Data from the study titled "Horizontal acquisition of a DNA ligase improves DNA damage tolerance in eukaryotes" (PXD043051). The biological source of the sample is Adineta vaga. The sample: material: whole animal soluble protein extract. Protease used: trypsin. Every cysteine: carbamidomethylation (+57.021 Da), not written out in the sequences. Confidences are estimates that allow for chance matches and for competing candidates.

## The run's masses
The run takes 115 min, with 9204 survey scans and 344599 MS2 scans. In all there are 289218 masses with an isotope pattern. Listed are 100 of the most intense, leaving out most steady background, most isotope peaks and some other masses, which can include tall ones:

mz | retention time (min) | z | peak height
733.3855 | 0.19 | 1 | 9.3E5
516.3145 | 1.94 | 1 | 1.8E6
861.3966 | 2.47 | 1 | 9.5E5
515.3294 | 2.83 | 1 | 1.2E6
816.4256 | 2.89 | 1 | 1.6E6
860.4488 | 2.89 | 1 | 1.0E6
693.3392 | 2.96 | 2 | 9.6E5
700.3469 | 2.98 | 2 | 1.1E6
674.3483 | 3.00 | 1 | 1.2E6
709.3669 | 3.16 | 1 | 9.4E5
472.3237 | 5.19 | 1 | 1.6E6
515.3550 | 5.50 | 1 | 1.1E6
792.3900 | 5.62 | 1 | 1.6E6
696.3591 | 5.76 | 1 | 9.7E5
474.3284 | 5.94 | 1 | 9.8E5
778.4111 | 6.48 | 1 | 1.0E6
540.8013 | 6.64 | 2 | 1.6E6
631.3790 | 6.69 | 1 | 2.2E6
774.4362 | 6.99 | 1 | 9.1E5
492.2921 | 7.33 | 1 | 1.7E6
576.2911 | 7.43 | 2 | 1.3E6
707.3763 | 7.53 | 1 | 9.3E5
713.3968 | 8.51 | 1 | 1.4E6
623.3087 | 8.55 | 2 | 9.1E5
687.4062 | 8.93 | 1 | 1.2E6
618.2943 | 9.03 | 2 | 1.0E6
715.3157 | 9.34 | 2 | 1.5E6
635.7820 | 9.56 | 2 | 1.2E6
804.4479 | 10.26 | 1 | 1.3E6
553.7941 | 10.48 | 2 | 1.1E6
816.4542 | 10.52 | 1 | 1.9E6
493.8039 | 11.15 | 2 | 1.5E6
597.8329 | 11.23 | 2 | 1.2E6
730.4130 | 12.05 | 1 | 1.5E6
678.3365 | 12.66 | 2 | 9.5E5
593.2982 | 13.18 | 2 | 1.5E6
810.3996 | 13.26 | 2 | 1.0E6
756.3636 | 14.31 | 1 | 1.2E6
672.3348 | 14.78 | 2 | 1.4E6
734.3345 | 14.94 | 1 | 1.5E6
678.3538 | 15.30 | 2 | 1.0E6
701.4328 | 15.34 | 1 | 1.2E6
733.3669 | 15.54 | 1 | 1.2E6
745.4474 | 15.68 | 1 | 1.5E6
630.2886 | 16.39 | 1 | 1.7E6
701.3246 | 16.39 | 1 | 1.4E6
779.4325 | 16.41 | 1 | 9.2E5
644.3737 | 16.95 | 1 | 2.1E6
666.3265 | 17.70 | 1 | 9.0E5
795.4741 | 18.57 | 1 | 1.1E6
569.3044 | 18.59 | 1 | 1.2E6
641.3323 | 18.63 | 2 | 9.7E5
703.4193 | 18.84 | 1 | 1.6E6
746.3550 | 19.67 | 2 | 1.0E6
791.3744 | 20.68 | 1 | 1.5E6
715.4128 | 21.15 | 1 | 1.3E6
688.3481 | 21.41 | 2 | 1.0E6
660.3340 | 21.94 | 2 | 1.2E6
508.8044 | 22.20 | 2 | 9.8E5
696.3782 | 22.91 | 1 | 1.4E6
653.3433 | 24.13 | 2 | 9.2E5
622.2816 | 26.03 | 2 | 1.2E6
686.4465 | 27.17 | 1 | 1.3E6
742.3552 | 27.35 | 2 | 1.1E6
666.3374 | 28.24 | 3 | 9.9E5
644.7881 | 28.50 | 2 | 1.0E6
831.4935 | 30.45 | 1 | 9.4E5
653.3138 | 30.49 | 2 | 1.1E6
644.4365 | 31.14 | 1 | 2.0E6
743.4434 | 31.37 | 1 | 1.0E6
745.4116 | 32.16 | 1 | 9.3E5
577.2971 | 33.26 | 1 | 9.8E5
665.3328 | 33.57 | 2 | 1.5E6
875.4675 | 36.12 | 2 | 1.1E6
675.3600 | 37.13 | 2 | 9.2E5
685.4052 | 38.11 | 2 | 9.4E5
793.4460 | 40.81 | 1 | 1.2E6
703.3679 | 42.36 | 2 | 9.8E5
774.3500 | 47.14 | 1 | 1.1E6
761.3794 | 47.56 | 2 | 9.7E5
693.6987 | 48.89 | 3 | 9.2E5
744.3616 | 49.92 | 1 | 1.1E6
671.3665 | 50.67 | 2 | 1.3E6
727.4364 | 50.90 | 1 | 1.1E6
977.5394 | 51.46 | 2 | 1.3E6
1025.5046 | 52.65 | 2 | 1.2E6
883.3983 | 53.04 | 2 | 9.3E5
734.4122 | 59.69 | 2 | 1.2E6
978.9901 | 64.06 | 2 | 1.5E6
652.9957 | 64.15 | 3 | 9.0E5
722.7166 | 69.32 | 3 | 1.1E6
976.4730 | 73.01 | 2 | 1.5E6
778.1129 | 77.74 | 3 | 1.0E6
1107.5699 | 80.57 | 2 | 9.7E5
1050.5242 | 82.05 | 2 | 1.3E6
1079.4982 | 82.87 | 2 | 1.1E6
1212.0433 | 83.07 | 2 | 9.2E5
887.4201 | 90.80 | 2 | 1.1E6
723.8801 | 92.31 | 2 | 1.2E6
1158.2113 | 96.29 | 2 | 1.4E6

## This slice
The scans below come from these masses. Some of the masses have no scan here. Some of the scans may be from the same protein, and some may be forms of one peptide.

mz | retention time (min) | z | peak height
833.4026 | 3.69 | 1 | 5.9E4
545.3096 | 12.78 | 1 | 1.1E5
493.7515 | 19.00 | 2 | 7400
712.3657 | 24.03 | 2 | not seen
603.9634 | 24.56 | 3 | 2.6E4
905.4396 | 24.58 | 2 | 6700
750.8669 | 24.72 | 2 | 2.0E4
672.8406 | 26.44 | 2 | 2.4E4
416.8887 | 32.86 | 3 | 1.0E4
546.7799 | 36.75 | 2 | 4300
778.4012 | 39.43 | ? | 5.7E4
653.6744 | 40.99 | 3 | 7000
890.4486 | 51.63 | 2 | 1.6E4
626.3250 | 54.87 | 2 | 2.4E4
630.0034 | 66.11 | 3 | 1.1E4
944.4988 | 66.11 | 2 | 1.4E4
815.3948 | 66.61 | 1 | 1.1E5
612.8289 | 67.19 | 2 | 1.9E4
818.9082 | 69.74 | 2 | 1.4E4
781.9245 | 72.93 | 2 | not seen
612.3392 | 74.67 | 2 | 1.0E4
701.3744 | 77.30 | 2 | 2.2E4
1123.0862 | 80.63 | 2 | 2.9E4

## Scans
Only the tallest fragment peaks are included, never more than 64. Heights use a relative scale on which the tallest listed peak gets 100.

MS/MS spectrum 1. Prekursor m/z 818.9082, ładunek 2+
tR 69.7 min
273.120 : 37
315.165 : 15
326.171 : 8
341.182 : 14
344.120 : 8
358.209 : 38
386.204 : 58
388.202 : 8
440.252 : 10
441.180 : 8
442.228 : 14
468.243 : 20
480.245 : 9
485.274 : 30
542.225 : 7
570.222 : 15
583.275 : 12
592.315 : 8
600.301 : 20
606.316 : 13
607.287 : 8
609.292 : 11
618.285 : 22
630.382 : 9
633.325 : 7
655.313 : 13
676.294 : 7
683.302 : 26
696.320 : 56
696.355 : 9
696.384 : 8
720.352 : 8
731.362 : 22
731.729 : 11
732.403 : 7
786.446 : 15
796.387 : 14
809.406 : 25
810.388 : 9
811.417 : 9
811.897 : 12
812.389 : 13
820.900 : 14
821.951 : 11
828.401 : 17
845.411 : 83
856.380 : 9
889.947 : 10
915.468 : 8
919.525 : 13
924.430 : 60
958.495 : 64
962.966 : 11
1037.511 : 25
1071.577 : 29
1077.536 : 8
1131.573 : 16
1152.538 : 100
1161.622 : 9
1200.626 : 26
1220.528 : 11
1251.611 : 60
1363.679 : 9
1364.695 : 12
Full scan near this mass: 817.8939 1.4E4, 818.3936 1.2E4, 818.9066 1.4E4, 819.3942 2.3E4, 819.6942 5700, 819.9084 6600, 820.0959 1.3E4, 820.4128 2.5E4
Assignments:
- 480.245: y4
- 609.292: y5 +E
- 696.320: y6 +S
- 809.406: y7 +I
- 924.430: y8 +D
- 1037.511: y9 +I
- 1152.538: y10 +D
- 1251.611: y11 +V
- 1364.695: y12 +I
- 273.120: b3 +SAN
- 386.204: b4 +I
- 485.274: b5 +V
- 600.301: b6 +D
- 828.401: b8 +ID
- 731.362: y13-NH3++
- 468.243: b5-NH3
- 583.275: b6-NH3
- 696.355: b7-NH3
- 358.209: a4
- 810.388: prec-NH3++
- 442.228: int. NIVD
Best hit: SANIVDIDISEEGFK (prob. 99%)
Protein: a variant or close relative of Fibronectin type-III domain-containing protein (JYZ213_LOCUS11370, A0A814ALM0, Adineta steineri)

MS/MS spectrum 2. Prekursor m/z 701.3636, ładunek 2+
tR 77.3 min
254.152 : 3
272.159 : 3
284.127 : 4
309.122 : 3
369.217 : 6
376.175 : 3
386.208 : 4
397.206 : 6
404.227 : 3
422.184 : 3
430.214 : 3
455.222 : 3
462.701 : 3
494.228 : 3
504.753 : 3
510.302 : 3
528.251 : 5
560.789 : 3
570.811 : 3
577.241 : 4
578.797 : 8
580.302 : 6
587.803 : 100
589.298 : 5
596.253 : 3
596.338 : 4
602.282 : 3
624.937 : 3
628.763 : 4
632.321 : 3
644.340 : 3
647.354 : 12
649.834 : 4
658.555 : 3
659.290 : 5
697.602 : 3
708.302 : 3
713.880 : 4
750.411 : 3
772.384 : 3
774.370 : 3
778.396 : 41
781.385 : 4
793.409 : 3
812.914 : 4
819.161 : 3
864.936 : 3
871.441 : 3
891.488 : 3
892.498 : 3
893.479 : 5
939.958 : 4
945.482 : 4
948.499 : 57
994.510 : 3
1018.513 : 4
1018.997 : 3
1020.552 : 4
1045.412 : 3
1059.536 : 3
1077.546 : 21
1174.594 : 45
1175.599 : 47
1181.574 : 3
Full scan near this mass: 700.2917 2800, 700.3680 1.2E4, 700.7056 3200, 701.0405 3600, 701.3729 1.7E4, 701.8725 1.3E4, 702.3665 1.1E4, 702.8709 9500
Assignments:
- 647.354: y5
- 778.396: y6 +M
- 891.488: y7 +I
- 948.499: y8 +G
- 1077.546: y9 +E
- 1174.594: y10 +P
- 587.803: y10++
- 644.340: y11++ +L
- 386.208: y3-NH3
- 1059.536: y9-H2O
- 578.797: y10-H2O++
- 494.228: b5-NH3
- 376.175: int. IMM
- 397.206: int. LPEG
- 528.251: int. PEGIM
- 659.290: int. PEGIMM
- 1175.599: y10 M+1
Best hit: NLPEGIMMIVER (prob. 99%)
Protein: Small ribosomal subunit protein uS10m (IZO911_LOCUS30544, A0A815IQF3, Adineta steineri)

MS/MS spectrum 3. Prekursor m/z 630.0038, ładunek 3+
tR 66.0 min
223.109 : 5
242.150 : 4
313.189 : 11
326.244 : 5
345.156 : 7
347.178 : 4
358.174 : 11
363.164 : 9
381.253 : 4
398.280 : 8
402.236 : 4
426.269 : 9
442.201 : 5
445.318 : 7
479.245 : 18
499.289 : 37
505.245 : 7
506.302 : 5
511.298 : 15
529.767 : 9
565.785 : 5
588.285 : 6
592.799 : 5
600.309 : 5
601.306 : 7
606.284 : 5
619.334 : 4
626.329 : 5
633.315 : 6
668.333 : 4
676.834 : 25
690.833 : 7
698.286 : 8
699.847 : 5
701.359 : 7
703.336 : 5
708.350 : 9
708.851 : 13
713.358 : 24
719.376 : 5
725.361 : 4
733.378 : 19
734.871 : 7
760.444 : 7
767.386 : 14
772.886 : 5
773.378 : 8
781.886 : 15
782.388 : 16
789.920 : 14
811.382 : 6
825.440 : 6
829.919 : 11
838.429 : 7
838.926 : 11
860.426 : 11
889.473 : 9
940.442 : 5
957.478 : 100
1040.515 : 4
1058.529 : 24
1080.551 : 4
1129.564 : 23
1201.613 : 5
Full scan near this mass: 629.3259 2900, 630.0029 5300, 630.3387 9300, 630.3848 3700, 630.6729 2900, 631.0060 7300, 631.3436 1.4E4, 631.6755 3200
Assignments:
- 713.358: y6
- 860.426: y7 +F
- 957.478: y8 +P
- 479.245: y8++
- 1058.529: y9 +T
- 529.767: y9++
- 1129.564: y10 +A
- 708.350: y13++ +TNA
- 781.886: y14++ +F
- 838.429: y15++ +L
- 326.244: b3 +VLL
- 1040.515: y9-H2O
- 772.886: y14-H2O++
- 773.378: y14-NH3++
- 829.919: y15-NH3++
- 345.156: int. FTN-H2O
- 358.174: int. TNAA
- 363.164: int. FTN
- 698.286: int. PFNDHS
- 708.851: y13++ M+1
- 782.388: y14++ M+1
- 838.926: y15++ M+1
Best hit: VLLFTNAATPFNDHSLK (prob. 99%)
Protein: VWFA domain-containing protein (OKA104_LOCUS2272, A0A818HXA0, Adineta steineri)

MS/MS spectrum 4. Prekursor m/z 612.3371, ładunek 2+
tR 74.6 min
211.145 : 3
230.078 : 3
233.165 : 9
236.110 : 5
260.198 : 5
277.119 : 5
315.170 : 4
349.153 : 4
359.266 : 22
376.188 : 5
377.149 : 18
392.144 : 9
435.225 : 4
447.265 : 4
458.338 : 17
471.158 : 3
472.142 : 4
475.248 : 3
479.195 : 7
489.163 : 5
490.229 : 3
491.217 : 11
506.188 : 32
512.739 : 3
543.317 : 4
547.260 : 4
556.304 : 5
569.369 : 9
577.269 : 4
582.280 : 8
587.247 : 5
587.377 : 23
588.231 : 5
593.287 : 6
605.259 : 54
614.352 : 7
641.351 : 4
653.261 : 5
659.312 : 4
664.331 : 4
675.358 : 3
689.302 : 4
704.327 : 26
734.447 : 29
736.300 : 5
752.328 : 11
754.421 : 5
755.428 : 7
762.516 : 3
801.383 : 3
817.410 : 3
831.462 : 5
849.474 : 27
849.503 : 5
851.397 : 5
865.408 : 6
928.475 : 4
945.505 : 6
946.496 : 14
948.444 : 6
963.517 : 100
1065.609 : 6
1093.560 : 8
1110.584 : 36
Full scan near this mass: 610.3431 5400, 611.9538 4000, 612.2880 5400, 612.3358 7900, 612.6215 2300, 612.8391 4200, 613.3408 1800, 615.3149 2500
Assignments:
- 260.198: y2 +LK
- 359.266: y3 +V
- 458.338: y4 +V
- 587.377: y5 +E
- 734.447: y6 +F
- 849.474: y7 +D
- 963.517: y8 +N
- 1110.584: y9 +F
- 490.229: b4
- 865.408: b7 +FEV
- 569.369: y5-H2O
- 831.462: y7-H2O
- 945.505: y8-H2O
- 946.496: y8-NH3
- 1093.560: y9-NH3
- 233.165: a2
- 230.078: int. ND
- 277.119: int. FE
- 376.188: int. FEV
- 377.149: int. FND
- 392.144: int. DFE
- 491.217: int. DFEV
- 506.188: int. NDFE
Best hit: IFNDFEVVLK (prob. 99%)
Protein: VWFA domain-containing protein (OKA104_LOCUS2272, A0A818HXA0, Adineta steineri)

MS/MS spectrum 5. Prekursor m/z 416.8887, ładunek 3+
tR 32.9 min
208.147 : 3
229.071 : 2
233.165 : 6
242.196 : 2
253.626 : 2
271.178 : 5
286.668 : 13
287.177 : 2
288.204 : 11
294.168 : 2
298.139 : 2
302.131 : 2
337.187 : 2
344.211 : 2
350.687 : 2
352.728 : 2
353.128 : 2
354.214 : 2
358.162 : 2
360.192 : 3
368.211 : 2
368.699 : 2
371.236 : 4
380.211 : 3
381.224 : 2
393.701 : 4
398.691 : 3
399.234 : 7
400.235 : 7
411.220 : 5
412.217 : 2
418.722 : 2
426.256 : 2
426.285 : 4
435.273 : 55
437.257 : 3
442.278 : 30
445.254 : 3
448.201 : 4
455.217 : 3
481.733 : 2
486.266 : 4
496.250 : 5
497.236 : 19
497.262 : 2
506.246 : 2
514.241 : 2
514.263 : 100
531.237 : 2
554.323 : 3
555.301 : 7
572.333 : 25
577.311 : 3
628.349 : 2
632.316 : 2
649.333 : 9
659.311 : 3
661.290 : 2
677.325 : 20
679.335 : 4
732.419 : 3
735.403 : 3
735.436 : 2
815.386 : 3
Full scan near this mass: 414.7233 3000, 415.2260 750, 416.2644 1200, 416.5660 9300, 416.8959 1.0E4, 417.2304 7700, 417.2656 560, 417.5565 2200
Assignments:
- 288.204: y2 +LR
- 435.273: y3 +F
- 572.333: y4 +H
- 286.668: y4++
- 735.403: y5 +Y
- 399.234: b3 +RLE
- 514.263: b4 +D
- 677.325: b5 +Y
- 271.178: y2-NH3
- 554.323: y4-H2O
- 555.301: y4-NH3
- 381.224: b3-H2O
- 496.250: b4-H2O
- 497.236: b4-NH3
- 659.311: b5-H2O
- 398.691: b6-H2O++
- 242.196: a2
- 371.236: a3
- 486.266: a4
- 649.333: a5
- 411.220: prec-NH3+++
- 358.162: int. LED
- 448.201: int. YHF
Best hit: RLEDYHFLR (prob. 99%)
Protein: Fibronectin type-III domain-containing protein (JYZ213_LOCUS11370, A0A814ALM0, Adineta steineri)

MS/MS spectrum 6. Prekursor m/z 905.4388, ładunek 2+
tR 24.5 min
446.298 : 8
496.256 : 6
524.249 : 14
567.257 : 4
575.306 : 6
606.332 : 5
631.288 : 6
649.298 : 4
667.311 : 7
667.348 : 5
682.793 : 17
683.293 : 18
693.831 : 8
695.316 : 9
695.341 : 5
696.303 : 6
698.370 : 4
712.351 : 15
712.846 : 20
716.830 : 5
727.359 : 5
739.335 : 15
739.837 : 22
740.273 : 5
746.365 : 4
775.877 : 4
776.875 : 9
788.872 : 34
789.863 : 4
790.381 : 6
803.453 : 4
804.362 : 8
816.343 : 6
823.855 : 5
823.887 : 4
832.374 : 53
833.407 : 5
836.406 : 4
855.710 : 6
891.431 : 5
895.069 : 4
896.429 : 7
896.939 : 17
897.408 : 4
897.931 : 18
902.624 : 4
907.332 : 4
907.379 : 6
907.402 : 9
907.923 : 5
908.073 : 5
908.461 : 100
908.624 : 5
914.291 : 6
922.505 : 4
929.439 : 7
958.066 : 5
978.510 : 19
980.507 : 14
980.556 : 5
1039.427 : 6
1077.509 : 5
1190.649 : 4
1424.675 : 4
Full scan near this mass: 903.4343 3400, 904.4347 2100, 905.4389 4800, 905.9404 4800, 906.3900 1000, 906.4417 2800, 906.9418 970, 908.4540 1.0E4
Assignments:
- 446.298: y4
- 606.332: y5 +C
- 978.510: y9
- 712.351: y13++
- 776.875: y14++ +E
- 524.249: b5
- 695.316: b7 +GN
- 832.374: b8 +H
- 929.439: b9 +P
- 567.257: b11++ +FG
- 682.793: b13++ +AC
- 739.335: b14++ +L
- 788.872: b15++ +V
- 823.887: b16-NH3++
- 496.256: a5
- 896.429: prec-H2O++
- 896.939: prec-NH3++
- 683.293: b13++ M+1
- 712.846: y13++ M+1
- 739.837: b14++ M+1
Best hit: SAVEHGNHPFGACLVSK (prob. 99%)
Protein: CMP/dCMP-type deaminase domain-containing protein (EDS130_LOCUS8502, A0A813XFE5, Adineta ricciae)

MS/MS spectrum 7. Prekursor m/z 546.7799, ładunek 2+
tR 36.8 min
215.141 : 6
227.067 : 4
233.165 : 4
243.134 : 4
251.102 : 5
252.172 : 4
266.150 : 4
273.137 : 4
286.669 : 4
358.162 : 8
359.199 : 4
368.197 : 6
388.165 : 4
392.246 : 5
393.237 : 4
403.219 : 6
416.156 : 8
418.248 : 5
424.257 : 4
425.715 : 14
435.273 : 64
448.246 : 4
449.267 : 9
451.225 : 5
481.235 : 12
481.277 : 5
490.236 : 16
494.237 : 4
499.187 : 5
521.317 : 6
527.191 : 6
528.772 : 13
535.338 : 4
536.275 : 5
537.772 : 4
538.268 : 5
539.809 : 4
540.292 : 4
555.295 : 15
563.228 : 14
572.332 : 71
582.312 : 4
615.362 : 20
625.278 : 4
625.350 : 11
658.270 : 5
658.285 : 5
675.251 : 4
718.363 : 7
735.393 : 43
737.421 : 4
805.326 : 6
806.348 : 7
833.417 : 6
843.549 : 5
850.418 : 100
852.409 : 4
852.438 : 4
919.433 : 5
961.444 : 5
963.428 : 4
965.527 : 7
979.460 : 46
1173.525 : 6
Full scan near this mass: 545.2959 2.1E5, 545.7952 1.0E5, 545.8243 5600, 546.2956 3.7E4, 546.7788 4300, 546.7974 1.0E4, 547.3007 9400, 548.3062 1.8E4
Against scan 5, this peptide measures about 156.10 Da lighter. The peaks in common include scan 5's y3, y4, y4++ and y5. Shifted by that mass: that scan's b3 to 243.134 (b2 here), b4 to 358.162 (b3 here).
Assignments:
- 435.273: y3 +FLR
- 572.332: y4 +H
- 286.669: y4++
- 735.393: y5 +Y
- 368.197: y5++
- 850.418: y6 +D
- 425.715: y6++
- 979.460: y7 +E
- 490.236: y7++
- 243.134: b2 +LE
- 358.162: b3 +D
- 658.285: b5 +YH
- 418.248: y3-NH3
- 718.363: y5-NH3
- 961.444: y7-H2O
- 481.235: y7-H2O++
- 215.141: a2
- 537.772: prec-H2O++
- 538.268: prec-NH3++
- 416.156: int. DYH
- 563.228: int. DYHF
Best hit: LEDYHFLR (prob. 99%)
Protein: Fibronectin type-III domain-containing protein (JYZ213_LOCUS11370, A0A814ALM0, Adineta steineri)

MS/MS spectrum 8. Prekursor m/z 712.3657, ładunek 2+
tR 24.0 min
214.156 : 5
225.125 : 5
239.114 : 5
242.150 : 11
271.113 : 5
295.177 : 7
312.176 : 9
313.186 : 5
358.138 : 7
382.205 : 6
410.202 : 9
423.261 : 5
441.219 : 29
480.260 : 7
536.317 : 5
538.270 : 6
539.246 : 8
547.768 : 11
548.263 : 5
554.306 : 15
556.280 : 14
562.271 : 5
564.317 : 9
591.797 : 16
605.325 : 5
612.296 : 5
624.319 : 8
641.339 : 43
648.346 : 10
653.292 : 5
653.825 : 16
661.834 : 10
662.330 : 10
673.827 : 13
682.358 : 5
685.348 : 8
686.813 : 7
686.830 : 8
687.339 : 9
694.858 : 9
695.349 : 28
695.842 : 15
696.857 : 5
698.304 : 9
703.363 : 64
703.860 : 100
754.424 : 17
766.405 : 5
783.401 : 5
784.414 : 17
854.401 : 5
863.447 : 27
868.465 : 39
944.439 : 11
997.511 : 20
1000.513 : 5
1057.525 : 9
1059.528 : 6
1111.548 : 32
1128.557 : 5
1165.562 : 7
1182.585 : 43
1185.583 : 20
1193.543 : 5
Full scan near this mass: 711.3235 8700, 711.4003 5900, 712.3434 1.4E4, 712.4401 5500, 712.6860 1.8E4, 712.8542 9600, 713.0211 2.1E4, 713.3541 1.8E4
Assignments:
- 312.176: y2 +HR
- 554.306: y4 +EL
- 868.465: y7 +SNI
- 997.511: y8 +E
- 1111.548: y9 +N
- 1182.585: y10 +A
- 591.797: y10++
- 242.150: b2 +LQ
- 313.186: b3 +A
- 556.280: b5 +NE
- 547.768: y9-NH3++
- 1165.562: y10-NH3
- 225.125: b2-NH3
- 295.177: b3-H2O
- 410.202: b4-NH3
- 538.270: b5-H2O
- 539.246: b5-NH3
- 214.156: a2
- 703.363: prec-H2O++
- 703.860: prec-NH3++
Best hit: LQANESNIELHR (prob. 95%)
Protein: Tyrosine-protein phosphatase non-receptor type 23 (IZO911_LOCUS8056, A0A813UE45, Adineta steineri)

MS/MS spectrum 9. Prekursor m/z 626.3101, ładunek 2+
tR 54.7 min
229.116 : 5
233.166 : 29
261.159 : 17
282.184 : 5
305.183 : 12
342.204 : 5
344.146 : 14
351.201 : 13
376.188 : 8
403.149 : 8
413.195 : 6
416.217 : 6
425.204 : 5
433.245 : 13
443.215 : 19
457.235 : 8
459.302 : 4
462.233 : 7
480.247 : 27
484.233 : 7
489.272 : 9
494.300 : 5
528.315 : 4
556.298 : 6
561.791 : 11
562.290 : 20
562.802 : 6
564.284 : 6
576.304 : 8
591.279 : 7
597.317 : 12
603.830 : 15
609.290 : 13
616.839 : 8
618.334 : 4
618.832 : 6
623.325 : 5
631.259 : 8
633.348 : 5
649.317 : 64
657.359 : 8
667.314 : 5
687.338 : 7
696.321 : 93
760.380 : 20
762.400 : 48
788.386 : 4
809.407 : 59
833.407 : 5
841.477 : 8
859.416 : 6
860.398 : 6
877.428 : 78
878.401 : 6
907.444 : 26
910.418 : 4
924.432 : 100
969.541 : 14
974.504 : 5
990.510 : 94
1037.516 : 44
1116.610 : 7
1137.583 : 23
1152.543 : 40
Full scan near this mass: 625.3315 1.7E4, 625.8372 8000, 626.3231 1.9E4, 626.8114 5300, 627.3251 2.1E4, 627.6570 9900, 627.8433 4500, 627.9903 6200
Relative to scan 1, the neutral mass is about 385.20 Da lighter. Shared peaks include that scan's y4, y5, y6, y7, y8, y9 and y10. Shifted by that mass: scan 1's b8 to 443.215 (b4 here).
Assignments:
- 351.201: y3 +GFK
- 480.247: y4 +E
- 609.290: y5 +E
- 696.321: y6 +S
- 809.407: y7 +I
- 924.432: y8 +D
- 1037.516: y9 +I
- 1152.543: y10 +D
- 443.215: b4
- 556.298: b5 +I
- 462.233: y4-H2O
- 591.279: y5-H2O
- 425.204: b4-H2O
- 342.204: int. IDI
- 344.146: int. DID
- 403.149: int. SEEG
Best hit: VDIDISEEGFK (prob. 99%)
Protein: Fibronectin type-III domain-containing protein (JYZ213_LOCUS11370, A0A814ALM0, Adineta steineri)

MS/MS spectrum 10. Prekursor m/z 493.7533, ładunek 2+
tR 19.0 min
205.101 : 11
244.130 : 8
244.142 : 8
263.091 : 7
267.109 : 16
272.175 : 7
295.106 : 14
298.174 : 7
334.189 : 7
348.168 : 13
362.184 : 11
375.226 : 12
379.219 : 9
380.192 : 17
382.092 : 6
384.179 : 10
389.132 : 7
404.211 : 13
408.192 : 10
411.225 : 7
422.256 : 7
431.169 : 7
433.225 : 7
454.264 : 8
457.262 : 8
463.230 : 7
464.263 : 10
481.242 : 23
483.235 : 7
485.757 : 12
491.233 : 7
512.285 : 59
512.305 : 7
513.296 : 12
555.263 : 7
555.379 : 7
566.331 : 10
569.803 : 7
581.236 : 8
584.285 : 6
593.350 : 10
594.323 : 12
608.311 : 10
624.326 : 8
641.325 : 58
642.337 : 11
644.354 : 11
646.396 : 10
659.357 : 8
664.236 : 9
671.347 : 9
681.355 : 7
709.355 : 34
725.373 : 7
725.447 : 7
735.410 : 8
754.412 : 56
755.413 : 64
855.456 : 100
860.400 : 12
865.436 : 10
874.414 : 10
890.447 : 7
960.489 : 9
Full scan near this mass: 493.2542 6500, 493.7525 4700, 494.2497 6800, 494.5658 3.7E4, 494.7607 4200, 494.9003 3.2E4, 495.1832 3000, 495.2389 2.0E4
Assignments:
- 375.226: y3 +LDK
- 512.285: y4 +H
- 641.325: y5 +E
- 754.412: y6 +L
- 855.456: y7 +T
- 725.373: b6
- 244.130: y2-H2O
- 205.101: a2
- 362.184: int. LEH-H2O
- 380.192: int. LEH
- 481.242: int. TLEH
Best hit: MTLEHLDK (prob. 99%)
Protein: T-complex protein 1 subunit epsilon (EDS130_LOCUS15991, A0A814IEB8, Adineta ricciae)

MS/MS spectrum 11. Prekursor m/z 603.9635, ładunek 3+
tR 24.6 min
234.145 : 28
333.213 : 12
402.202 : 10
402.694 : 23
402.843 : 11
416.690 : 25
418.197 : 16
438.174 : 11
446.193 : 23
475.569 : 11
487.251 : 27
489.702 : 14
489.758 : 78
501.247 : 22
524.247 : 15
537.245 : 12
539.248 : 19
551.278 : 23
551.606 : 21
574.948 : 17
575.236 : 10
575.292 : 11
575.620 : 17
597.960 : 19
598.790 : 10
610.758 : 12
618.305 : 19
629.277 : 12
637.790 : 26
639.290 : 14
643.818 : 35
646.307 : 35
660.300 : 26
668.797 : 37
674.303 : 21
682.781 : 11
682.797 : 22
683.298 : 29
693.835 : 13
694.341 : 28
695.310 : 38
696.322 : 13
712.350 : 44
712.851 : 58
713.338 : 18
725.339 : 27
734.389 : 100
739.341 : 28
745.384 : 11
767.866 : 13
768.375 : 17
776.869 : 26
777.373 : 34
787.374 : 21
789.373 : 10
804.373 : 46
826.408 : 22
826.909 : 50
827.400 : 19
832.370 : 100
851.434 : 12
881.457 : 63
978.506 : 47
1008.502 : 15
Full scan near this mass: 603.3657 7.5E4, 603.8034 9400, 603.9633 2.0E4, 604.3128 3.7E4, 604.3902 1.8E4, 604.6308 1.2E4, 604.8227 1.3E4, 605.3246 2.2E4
Same neutral mass as scan 6, in a different charge state and at about the same time. The peaks in common include scan 6's b5, b7, b8, b13++, b14++, y9, y13++ and y14++.
Assignments:
- 234.145: y2 +SK
- 333.213: y3 +V
- 734.389: y7
- 881.457: y8 +F
- 978.506: y9 +P
- 489.758: y9++
- 643.818: y12++ +GNH
- 712.350: y13++ +H
- 776.869: y14++ +E
- 826.408: y15++ +V
- 574.948: y16+++ +A
- 524.247: b5
- 695.310: b7 +GN
- 832.370: b8 +H
- 416.690: b8++
- 682.797: b13++
- 739.341: b14++ +L
- 767.866: y14-H2O++
- 804.373: a8
- 597.960: prec-H2O+++
- 438.174: int. EHGN
- 446.193: int. HGNH
- 646.307: int. PFGACL
- 683.298: b13++ M+1
- 712.851: y13++ M+1
- 768.375: y14-H2O++ M+1
- 777.373: y14++ M+1
Best hit: SAVEHGNHPFGACLVSK (prob. 99%)
Protein: CMP/dCMP-type deaminase domain-containing protein (EDS130_LOCUS8502, A0A813XFE5, Adineta ricciae)

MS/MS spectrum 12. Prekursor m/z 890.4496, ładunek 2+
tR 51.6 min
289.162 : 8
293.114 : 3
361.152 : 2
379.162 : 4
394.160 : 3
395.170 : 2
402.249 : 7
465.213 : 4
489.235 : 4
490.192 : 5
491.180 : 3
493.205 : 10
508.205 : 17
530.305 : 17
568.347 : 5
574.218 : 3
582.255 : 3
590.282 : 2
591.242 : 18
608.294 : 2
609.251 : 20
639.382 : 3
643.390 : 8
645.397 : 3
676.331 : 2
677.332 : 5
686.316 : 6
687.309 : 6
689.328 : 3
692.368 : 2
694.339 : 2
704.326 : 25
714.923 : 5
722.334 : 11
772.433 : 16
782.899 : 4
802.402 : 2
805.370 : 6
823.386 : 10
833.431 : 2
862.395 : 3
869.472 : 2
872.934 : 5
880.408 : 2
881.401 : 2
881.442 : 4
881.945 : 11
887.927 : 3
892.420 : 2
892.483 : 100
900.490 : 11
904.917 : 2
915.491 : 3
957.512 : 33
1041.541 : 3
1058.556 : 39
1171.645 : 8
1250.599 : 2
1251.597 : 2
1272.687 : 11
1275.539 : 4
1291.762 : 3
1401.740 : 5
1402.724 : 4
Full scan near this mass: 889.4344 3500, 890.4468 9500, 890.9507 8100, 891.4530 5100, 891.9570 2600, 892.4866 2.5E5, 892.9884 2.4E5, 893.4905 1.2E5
Assignments:
- 289.162: y2 +NR
- 402.249: y3 +L
- 530.305: y4 +Q
- 643.390: y5 +I
- 772.433: y6 +E
- 900.490: y7 +Q
- 957.512: y8 +G
- 1058.556: y9 +T
- 1171.645: y10 +I
- 1272.687: y11 +T
- 1401.740: y12 +E
- 782.899: y13++ +Y
- 833.431: y14++ +T
- 379.162: b3 +NTY
- 508.205: b4 +E
- 609.251: b5 +T
- 722.334: b6 +I
- 823.386: b7 +T
- 880.408: b8 +G
- 1250.599: b11 +QEI
- 1041.541: y9-NH3
- 692.368: y12-H2O++
- 361.152: b3-H2O
- 490.192: b4-H2O
- 491.180: b4-NH3
- 591.242: b5-H2O
- 704.326: b6-H2O
- 805.370: b7-H2O
- 862.395: b8-H2O
- 694.339: a6
- 881.442: prec-H2O++
- 881.945: prec-NH3++
- 293.114: int. YE
- 394.160: int. TYE
- 1251.597: b11 M+1
Best hit: NTYETITGQEIQLNR (prob. 99%)
Protein: Fibronectin type-III domain-containing protein (JYZ213_LOCUS11370, A0A814ALM0, Adineta steineri)

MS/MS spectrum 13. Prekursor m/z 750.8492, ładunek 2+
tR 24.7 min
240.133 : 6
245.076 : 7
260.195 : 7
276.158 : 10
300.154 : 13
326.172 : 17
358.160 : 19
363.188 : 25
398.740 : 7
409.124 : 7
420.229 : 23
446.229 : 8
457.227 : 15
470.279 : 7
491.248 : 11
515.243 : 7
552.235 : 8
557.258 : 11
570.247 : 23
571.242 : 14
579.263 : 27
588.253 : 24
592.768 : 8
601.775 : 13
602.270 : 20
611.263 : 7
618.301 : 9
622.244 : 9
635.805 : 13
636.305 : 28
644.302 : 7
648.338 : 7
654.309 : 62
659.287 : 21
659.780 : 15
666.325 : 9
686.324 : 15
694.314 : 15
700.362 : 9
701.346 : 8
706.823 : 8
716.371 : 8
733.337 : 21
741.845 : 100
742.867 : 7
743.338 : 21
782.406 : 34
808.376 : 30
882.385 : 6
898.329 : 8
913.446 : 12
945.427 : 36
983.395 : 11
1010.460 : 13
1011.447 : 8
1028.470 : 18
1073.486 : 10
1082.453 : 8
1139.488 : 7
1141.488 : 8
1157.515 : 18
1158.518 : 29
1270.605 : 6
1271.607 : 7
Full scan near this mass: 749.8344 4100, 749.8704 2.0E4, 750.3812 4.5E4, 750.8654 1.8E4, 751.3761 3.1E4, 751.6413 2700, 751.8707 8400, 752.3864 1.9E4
Assignments: no ion series assigned
Best hit: unassigned

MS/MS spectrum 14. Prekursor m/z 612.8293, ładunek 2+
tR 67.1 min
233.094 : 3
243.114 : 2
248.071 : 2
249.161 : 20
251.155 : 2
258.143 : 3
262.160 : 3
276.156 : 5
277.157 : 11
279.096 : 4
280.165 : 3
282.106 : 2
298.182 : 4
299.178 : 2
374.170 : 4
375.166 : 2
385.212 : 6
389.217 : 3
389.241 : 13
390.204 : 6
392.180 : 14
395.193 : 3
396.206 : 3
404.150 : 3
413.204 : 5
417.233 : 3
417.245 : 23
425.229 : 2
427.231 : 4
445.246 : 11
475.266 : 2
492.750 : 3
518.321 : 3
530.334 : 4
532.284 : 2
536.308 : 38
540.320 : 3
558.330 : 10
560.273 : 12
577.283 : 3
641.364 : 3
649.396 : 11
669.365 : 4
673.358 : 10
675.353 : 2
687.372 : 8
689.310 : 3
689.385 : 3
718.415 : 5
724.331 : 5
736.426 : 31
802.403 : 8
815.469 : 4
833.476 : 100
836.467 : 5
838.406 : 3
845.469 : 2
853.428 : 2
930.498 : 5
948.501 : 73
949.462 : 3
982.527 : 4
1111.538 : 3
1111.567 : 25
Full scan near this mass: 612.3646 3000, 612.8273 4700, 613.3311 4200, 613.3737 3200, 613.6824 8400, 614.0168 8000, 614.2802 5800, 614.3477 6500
Assignments:
- 276.156: y2 +EK
- 389.241: y3 +L
- 536.308: y4 +F
- 649.396: y5 +I
- 736.426: y6 +S
- 833.476: y7 +P
- 417.245: y7++
- 948.501: y8 +D
- 1111.567: y9 +Y
- 277.157: b2 +LY
- 392.180: b3 +D
- 258.143: y2-H2O
- 718.415: y6-H2O
- 815.469: y7-H2O
- 930.498: y8-H2O
- 374.170: b3-H2O
- 249.161: a2
- 279.096: int. YD
- 390.204: int. FLE
- 413.204: int. DPSI
- 445.246: int. PSIF
- 558.330: int. PSIFL
- 687.372: int. PSIFLE
Best hit: LYDPSIFLEK (prob. 70%) / LYDPSLFLEK (prob. 30%)
I/L variants: identical fragment masses.
Protein: a variant or close relative of Fibronectin type-III domain-containing protein (JYZ213_LOCUS11370, A0A814ALM0, Adineta steineri)

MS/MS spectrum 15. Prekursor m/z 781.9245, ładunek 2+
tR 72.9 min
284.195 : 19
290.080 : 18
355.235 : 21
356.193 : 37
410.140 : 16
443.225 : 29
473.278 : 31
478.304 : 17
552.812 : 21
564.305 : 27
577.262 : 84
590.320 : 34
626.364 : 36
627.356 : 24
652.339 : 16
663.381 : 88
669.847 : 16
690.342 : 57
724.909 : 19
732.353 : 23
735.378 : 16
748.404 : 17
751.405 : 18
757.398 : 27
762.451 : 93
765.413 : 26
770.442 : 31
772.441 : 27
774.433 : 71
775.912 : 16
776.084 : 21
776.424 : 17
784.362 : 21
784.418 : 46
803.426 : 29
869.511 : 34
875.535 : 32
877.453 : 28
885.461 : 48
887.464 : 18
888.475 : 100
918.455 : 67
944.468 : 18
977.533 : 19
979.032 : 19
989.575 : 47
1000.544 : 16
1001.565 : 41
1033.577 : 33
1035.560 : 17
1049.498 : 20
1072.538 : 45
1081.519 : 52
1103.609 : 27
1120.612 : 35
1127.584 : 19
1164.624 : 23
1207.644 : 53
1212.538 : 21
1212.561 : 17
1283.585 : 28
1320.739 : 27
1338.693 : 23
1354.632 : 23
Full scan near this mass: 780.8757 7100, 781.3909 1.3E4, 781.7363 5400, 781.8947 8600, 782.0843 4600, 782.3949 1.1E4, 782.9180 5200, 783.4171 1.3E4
Assignments:
- 478.304: y4
- 663.381: y6 +GQ
- 762.451: y7 +V
- 875.535: y8 +I
- 989.575: y9 +N
- 1120.612: y10 +M
- 1207.644: y11 +S
- 1320.739: y12 +L
- 724.909: y13++ +Q
- 356.193: b3 +NQL
- 443.225: b4 +S
- 784.362: b7-NH3
Best hit: NQLSMNIVGQAFLK (prob. 99%)
Protein: Fibronectin type-III domain-containing protein (JYZ213_LOCUS11370, A0A814ALM0, Adineta steineri)

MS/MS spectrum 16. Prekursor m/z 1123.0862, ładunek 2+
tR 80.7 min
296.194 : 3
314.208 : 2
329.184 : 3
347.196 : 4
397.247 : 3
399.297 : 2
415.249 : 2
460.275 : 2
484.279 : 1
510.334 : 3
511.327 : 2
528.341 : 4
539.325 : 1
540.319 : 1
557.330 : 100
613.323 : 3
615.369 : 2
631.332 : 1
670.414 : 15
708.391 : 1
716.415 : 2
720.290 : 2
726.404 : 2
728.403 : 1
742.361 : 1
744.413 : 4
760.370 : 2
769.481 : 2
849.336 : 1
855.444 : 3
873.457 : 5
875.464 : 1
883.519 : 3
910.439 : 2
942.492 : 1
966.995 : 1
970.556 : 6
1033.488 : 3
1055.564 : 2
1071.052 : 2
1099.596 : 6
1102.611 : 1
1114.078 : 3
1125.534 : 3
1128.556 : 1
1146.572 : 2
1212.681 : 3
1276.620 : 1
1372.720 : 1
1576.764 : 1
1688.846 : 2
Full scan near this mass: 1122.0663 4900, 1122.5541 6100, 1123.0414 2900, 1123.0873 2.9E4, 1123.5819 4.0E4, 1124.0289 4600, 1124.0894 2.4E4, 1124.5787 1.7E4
Assignments:
- 347.196: y3 +EAK
- 460.275: y4 +I
- 557.330: y5 +P
- 670.414: y6 +I
- 769.481: y7 +V
- 883.519: y8 +N
- 970.556: y9 +S
- 1099.596: y10 +E
- 1212.681: y11 +I
- 1372.720: y12 +C
- 314.208: b3 +ISL
- 528.341: b5 +IT
- 615.369: b6 +S
- 744.413: b7 +E
- 873.457: b8 +E
- 1033.488: b9 +C
- 1146.572: b10 +I
- 1688.846: b15
- 329.184: y3-H2O
- 539.325: y5-H2O
- 296.194: b3-H2O
- 510.334: b5-H2O
- 726.404: b7-H2O
- 855.444: b8-H2O
- 1128.556: b10-H2O
- 716.415: a7
- 1114.078: prec-H2O++
Best hit: ISLITSEECIESNVIPIEAK (prob. 98%)
Protein: VWFA domain-containing protein (OKA104_LOCUS2272, A0A818HXA0, Adineta steineri)

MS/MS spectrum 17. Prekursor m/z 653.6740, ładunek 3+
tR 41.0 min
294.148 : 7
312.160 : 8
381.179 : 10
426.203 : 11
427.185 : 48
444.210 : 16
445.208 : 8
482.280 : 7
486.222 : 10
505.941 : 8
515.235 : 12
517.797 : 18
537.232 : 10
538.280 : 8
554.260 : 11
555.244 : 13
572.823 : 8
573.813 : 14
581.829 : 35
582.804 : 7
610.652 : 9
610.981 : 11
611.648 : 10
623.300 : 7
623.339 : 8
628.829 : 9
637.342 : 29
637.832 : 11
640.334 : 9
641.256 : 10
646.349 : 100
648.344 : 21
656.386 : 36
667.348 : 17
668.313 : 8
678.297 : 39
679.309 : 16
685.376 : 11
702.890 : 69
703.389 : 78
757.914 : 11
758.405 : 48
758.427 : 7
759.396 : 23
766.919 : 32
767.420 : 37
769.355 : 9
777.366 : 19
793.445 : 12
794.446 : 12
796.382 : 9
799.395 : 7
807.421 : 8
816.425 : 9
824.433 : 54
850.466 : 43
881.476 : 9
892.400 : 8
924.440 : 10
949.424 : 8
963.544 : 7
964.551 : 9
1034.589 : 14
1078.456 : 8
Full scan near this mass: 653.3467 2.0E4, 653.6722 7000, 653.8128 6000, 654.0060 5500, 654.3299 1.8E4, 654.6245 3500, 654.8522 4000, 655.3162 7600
Assignments:
- 1034.589: y8
- 517.797: y8++
- 581.829: y9++ +Q
- 646.349: y10++ +E
- 667.348: b6
- 796.382: b7 +E
- 924.440: b8 +Q
- 572.823: y9-H2O++
- 637.342: y10-H2O++
- 637.832: y10-NH3++
- 312.160: b3-H2O
Best hit: TLDTVHEQFILRDTNR isolated at M+1 (prob. 25%)
Protein: VWFA domain-containing protein (OKA104_LOCUS2272, A0A818HXA0, Adineta steineri), if the peptide is right

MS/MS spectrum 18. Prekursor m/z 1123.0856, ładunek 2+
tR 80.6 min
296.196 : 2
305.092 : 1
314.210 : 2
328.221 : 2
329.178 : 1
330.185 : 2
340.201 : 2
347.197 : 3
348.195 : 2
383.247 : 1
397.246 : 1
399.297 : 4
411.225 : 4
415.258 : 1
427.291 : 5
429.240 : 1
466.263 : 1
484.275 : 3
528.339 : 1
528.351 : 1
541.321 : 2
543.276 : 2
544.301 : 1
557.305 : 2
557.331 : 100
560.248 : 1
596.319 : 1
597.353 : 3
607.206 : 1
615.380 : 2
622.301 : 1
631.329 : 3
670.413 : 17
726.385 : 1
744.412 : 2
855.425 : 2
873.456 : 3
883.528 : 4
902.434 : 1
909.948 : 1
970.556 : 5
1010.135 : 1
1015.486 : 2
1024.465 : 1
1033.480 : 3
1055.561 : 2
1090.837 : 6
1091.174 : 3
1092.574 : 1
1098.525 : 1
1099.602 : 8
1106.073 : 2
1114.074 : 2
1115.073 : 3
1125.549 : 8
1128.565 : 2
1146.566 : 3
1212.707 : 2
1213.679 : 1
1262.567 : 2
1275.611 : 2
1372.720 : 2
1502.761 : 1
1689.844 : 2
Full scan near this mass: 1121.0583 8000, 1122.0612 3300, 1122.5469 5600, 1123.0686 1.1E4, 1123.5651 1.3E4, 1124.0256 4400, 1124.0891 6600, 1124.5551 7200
Same precursor as scan 16 and at about the same time. Shared peaks include that scan's y3, y5, y6, y8, y9, y10, y11 and y12.
Assignments:
- 347.197: y3 +EAK
- 557.331: y5 +PI
- 670.413: y6 +I
- 883.528: y8 +NV
- 970.556: y9 +S
- 1099.602: y10 +E
- 1212.707: y11 +I
- 1372.720: y12 +C
- 909.948: y16++
- 314.210: b3 +ISL
- 427.291: b4 +I
- 528.339: b5 +T
- 615.380: b6 +S
- 744.412: b7 +E
- 873.456: b8 +E
- 1033.480: b9 +C
- 1146.566: b10 +I
- 1275.611: b11 +E
- 329.178: y3-H2O
- 296.196: b3-H2O
- 597.353: b6-H2O
- 1015.486: b9-H2O
- 1128.565: b10-H2O
- 399.297: a4
- 1114.074: prec-H2O++
- 328.221: int. LIT
- 411.225: int. PIEA
- 415.258: int. SLIT
Best hit: ISLITSEECIESNVIPIEAK (prob. 99%)
Protein: VWFA domain-containing protein (OKA104_LOCUS2272, A0A818HXA0, Adineta steineri)

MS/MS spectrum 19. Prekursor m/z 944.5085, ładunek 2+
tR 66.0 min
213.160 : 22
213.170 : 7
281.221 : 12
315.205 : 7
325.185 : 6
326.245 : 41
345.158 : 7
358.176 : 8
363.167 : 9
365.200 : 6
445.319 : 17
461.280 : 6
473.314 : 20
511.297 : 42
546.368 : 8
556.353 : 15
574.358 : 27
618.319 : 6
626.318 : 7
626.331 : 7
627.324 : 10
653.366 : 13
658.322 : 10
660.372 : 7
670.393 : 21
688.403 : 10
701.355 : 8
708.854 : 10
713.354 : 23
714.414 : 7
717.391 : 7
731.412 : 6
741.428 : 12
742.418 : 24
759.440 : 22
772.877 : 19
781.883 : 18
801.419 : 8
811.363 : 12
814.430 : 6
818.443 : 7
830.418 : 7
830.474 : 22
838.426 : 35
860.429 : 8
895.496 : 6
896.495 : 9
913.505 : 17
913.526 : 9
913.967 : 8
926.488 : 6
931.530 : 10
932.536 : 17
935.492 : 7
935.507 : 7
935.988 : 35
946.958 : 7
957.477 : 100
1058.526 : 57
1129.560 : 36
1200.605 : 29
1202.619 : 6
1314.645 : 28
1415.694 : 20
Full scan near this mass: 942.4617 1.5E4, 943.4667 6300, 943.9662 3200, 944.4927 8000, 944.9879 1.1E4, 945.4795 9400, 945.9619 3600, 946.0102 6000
Same neutral mass as scan 3, at another charge and at about the same time. Recurring here: that scan's b3, y6, y7, y8, y9, y10, y14++ and y15++.
Assignments:
- 713.354: y6
- 860.429: y7 +F
- 957.477: y8 +P
- 1058.526: y9 +T
- 1129.560: y10 +A
- 1200.605: y11 +A
- 1314.645: y12 +N
- 1415.694: y13 +T
- 781.883: y14++ +F
- 838.426: y15++ +L
- 213.160: b2 +VL
- 326.245: b3 +L
- 473.314: b4 +F
- 574.358: b5 +T
- 688.403: b6 +N
- 759.440: b7 +A
- 830.474: b8 +A
- 931.530: b9 +T
- 772.877: y14-H2O++
- 556.353: b5-H2O
- 670.393: b6-H2O
- 741.428: b7-H2O
- 742.418: b7-NH3
- 913.505: b9-H2O
- 445.319: a4
- 546.368: a5
- 935.492: prec-H2O++
- 935.988: prec-NH3++
- 345.158: int. FTN-H2O
- 363.167: int. FTN
Best hit: VLLFTNAATPFNDHSLK (prob. 99%)
Protein: VWFA domain-containing protein (OKA104_LOCUS2272, A0A818HXA0, Adineta steineri)

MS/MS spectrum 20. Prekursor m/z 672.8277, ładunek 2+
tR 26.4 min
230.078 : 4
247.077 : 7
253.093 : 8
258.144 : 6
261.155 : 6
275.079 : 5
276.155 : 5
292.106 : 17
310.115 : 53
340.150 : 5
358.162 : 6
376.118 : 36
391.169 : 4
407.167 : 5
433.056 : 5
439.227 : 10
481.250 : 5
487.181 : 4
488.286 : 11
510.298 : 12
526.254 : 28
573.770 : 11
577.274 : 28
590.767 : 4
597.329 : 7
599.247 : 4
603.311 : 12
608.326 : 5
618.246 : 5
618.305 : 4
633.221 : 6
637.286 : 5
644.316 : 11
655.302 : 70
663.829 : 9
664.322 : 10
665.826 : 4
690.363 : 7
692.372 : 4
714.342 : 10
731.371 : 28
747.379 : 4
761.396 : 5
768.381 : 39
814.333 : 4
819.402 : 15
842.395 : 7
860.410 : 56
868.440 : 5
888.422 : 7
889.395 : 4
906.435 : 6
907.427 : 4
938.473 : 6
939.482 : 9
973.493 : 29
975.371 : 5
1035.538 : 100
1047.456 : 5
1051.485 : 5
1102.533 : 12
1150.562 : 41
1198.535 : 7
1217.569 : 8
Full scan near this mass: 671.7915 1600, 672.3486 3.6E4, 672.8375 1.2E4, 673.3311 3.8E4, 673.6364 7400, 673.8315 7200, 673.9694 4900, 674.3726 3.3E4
Assignments:
- 276.155: y2 +EK
- 439.227: y3 +Y
- 526.254: y4 +S
- 655.302: y5 +E
- 768.381: y6 +L
- 938.473: y8 +AV
- 1035.538: y9 +P
- 1150.562: y10 +D
- 644.316: y11++ +H
- 310.115: b3 +GHD
- 407.167: b4 +P
- 577.274: b6 +AV
- 690.363: b7 +L
- 819.402: b8 +E
- 906.435: b9 +S
- 1198.535: b11 +YE
- 258.144: y2-H2O
- 637.286: y5-H2O
- 292.106: b3-H2O
- 888.422: b9-H2O
- 1051.485: b10-H2O
- 590.767: b11-H2O++
- 663.829: prec-H2O++
- 664.322: prec-NH3++
- 253.093: int. HD
- 597.329: int. PAVLES
Best hit: GHDPAVLESYEK (prob. 99%)
Protein: Small ribosomal subunit protein uS10m (IZO911_LOCUS30544, A0A815IQF3, Adineta steineri)

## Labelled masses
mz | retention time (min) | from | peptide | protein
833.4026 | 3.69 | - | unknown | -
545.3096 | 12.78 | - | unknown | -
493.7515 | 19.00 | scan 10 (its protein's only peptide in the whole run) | MTLEHLDK | T-complex protein 1 subunit epsilon (A0A814IEB8) (rests on one peptide)
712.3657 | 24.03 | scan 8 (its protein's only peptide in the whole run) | LQANESNIELHR | Tyrosine-protein phosphatase non-receptor type 23 (A0A813UE45) (rests on one peptide)
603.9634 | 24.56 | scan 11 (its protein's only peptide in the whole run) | SAVEHGNHPFGACLVSK | CMP/dCMP-type deaminase domain-containing protein (A0A813XFE5) (rests on one peptide)
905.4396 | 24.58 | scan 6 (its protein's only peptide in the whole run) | SAVEHGNHPFGACLVSK | CMP/dCMP-type deaminase domain-containing protein (A0A813XFE5) (rests on one peptide)
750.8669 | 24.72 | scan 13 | unknown | -
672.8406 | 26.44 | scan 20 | GHDPAVLESYEK | Small ribosomal subunit protein uS10m (A0A815IQF3)
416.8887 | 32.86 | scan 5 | RLEDYHFLR | Fibronectin type-III domain-containing protein (A0A814ALM0)
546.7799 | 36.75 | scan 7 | LEDYHFLR | Fibronectin type-III domain-containing protein (A0A814ALM0)
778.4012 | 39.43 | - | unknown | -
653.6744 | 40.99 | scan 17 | TLDTVHEQFILRDTNR isolated at M+1 (only a guess) | VWFA domain-containing protein (A0A818HXA0), if the peptide is right
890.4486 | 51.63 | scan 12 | NTYETITGQEIQLNR | Fibronectin type-III domain-containing protein (A0A814ALM0)
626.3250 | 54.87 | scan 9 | VDIDISEEGFK | Fibronectin type-III domain-containing protein (A0A814ALM0)
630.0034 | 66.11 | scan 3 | VLLFTNAATPFNDHSLK | VWFA domain-containing protein (A0A818HXA0)
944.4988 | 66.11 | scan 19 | VLLFTNAATPFNDHSLK | VWFA domain-containing protein (A0A818HXA0)
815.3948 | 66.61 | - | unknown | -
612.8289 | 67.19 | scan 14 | LYDPSIFLEK (I or L uncertain) | a variant or close relative of Fibronectin type-III domain-containing protein (A0A814ALM0)
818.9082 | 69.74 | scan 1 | SANIVDIDISEEGFK | a variant or close relative of Fibronectin type-III domain-containing protein (A0A814ALM0)
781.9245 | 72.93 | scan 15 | NQLSMNIVGQAFLK | Fibronectin type-III domain-containing protein (A0A814ALM0)
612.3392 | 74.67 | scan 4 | IFNDFEVVLK | VWFA domain-containing protein (A0A818HXA0)
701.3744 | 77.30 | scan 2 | NLPEGIMMIVER | Small ribosomal subunit protein uS10m (A0A815IQF3)
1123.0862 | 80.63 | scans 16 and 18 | ISLITSEECIESNVIPIEAK | VWFA domain-containing protein (A0A818HXA0)

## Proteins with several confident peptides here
- Scans 1, 5, 7, 9, 12, 14 and 15: 7 peptides of Fibronectin type-III domain-containing protein (JYZ213_LOCUS11370, A0A814ALM0, Adineta steineri) or of its close relatives.
- Scans 2 and 20: 2 peptides of Small ribosomal subunit protein uS10m (IZO911_LOCUS30544, A0A815IQF3, Adineta steineri). These scans cover residues 67-78 and 149-160 of its 200 residues.
- Scans 3, 4, 16, 18 and 19: 3 peptides of VWFA domain-containing protein (OKA104_LOCUS2272, A0A818HXA0, Adineta steineri). These scans cover residues 130-146, 669-678 and 699-718 of its 750 residues. Scan 17 may belong here too.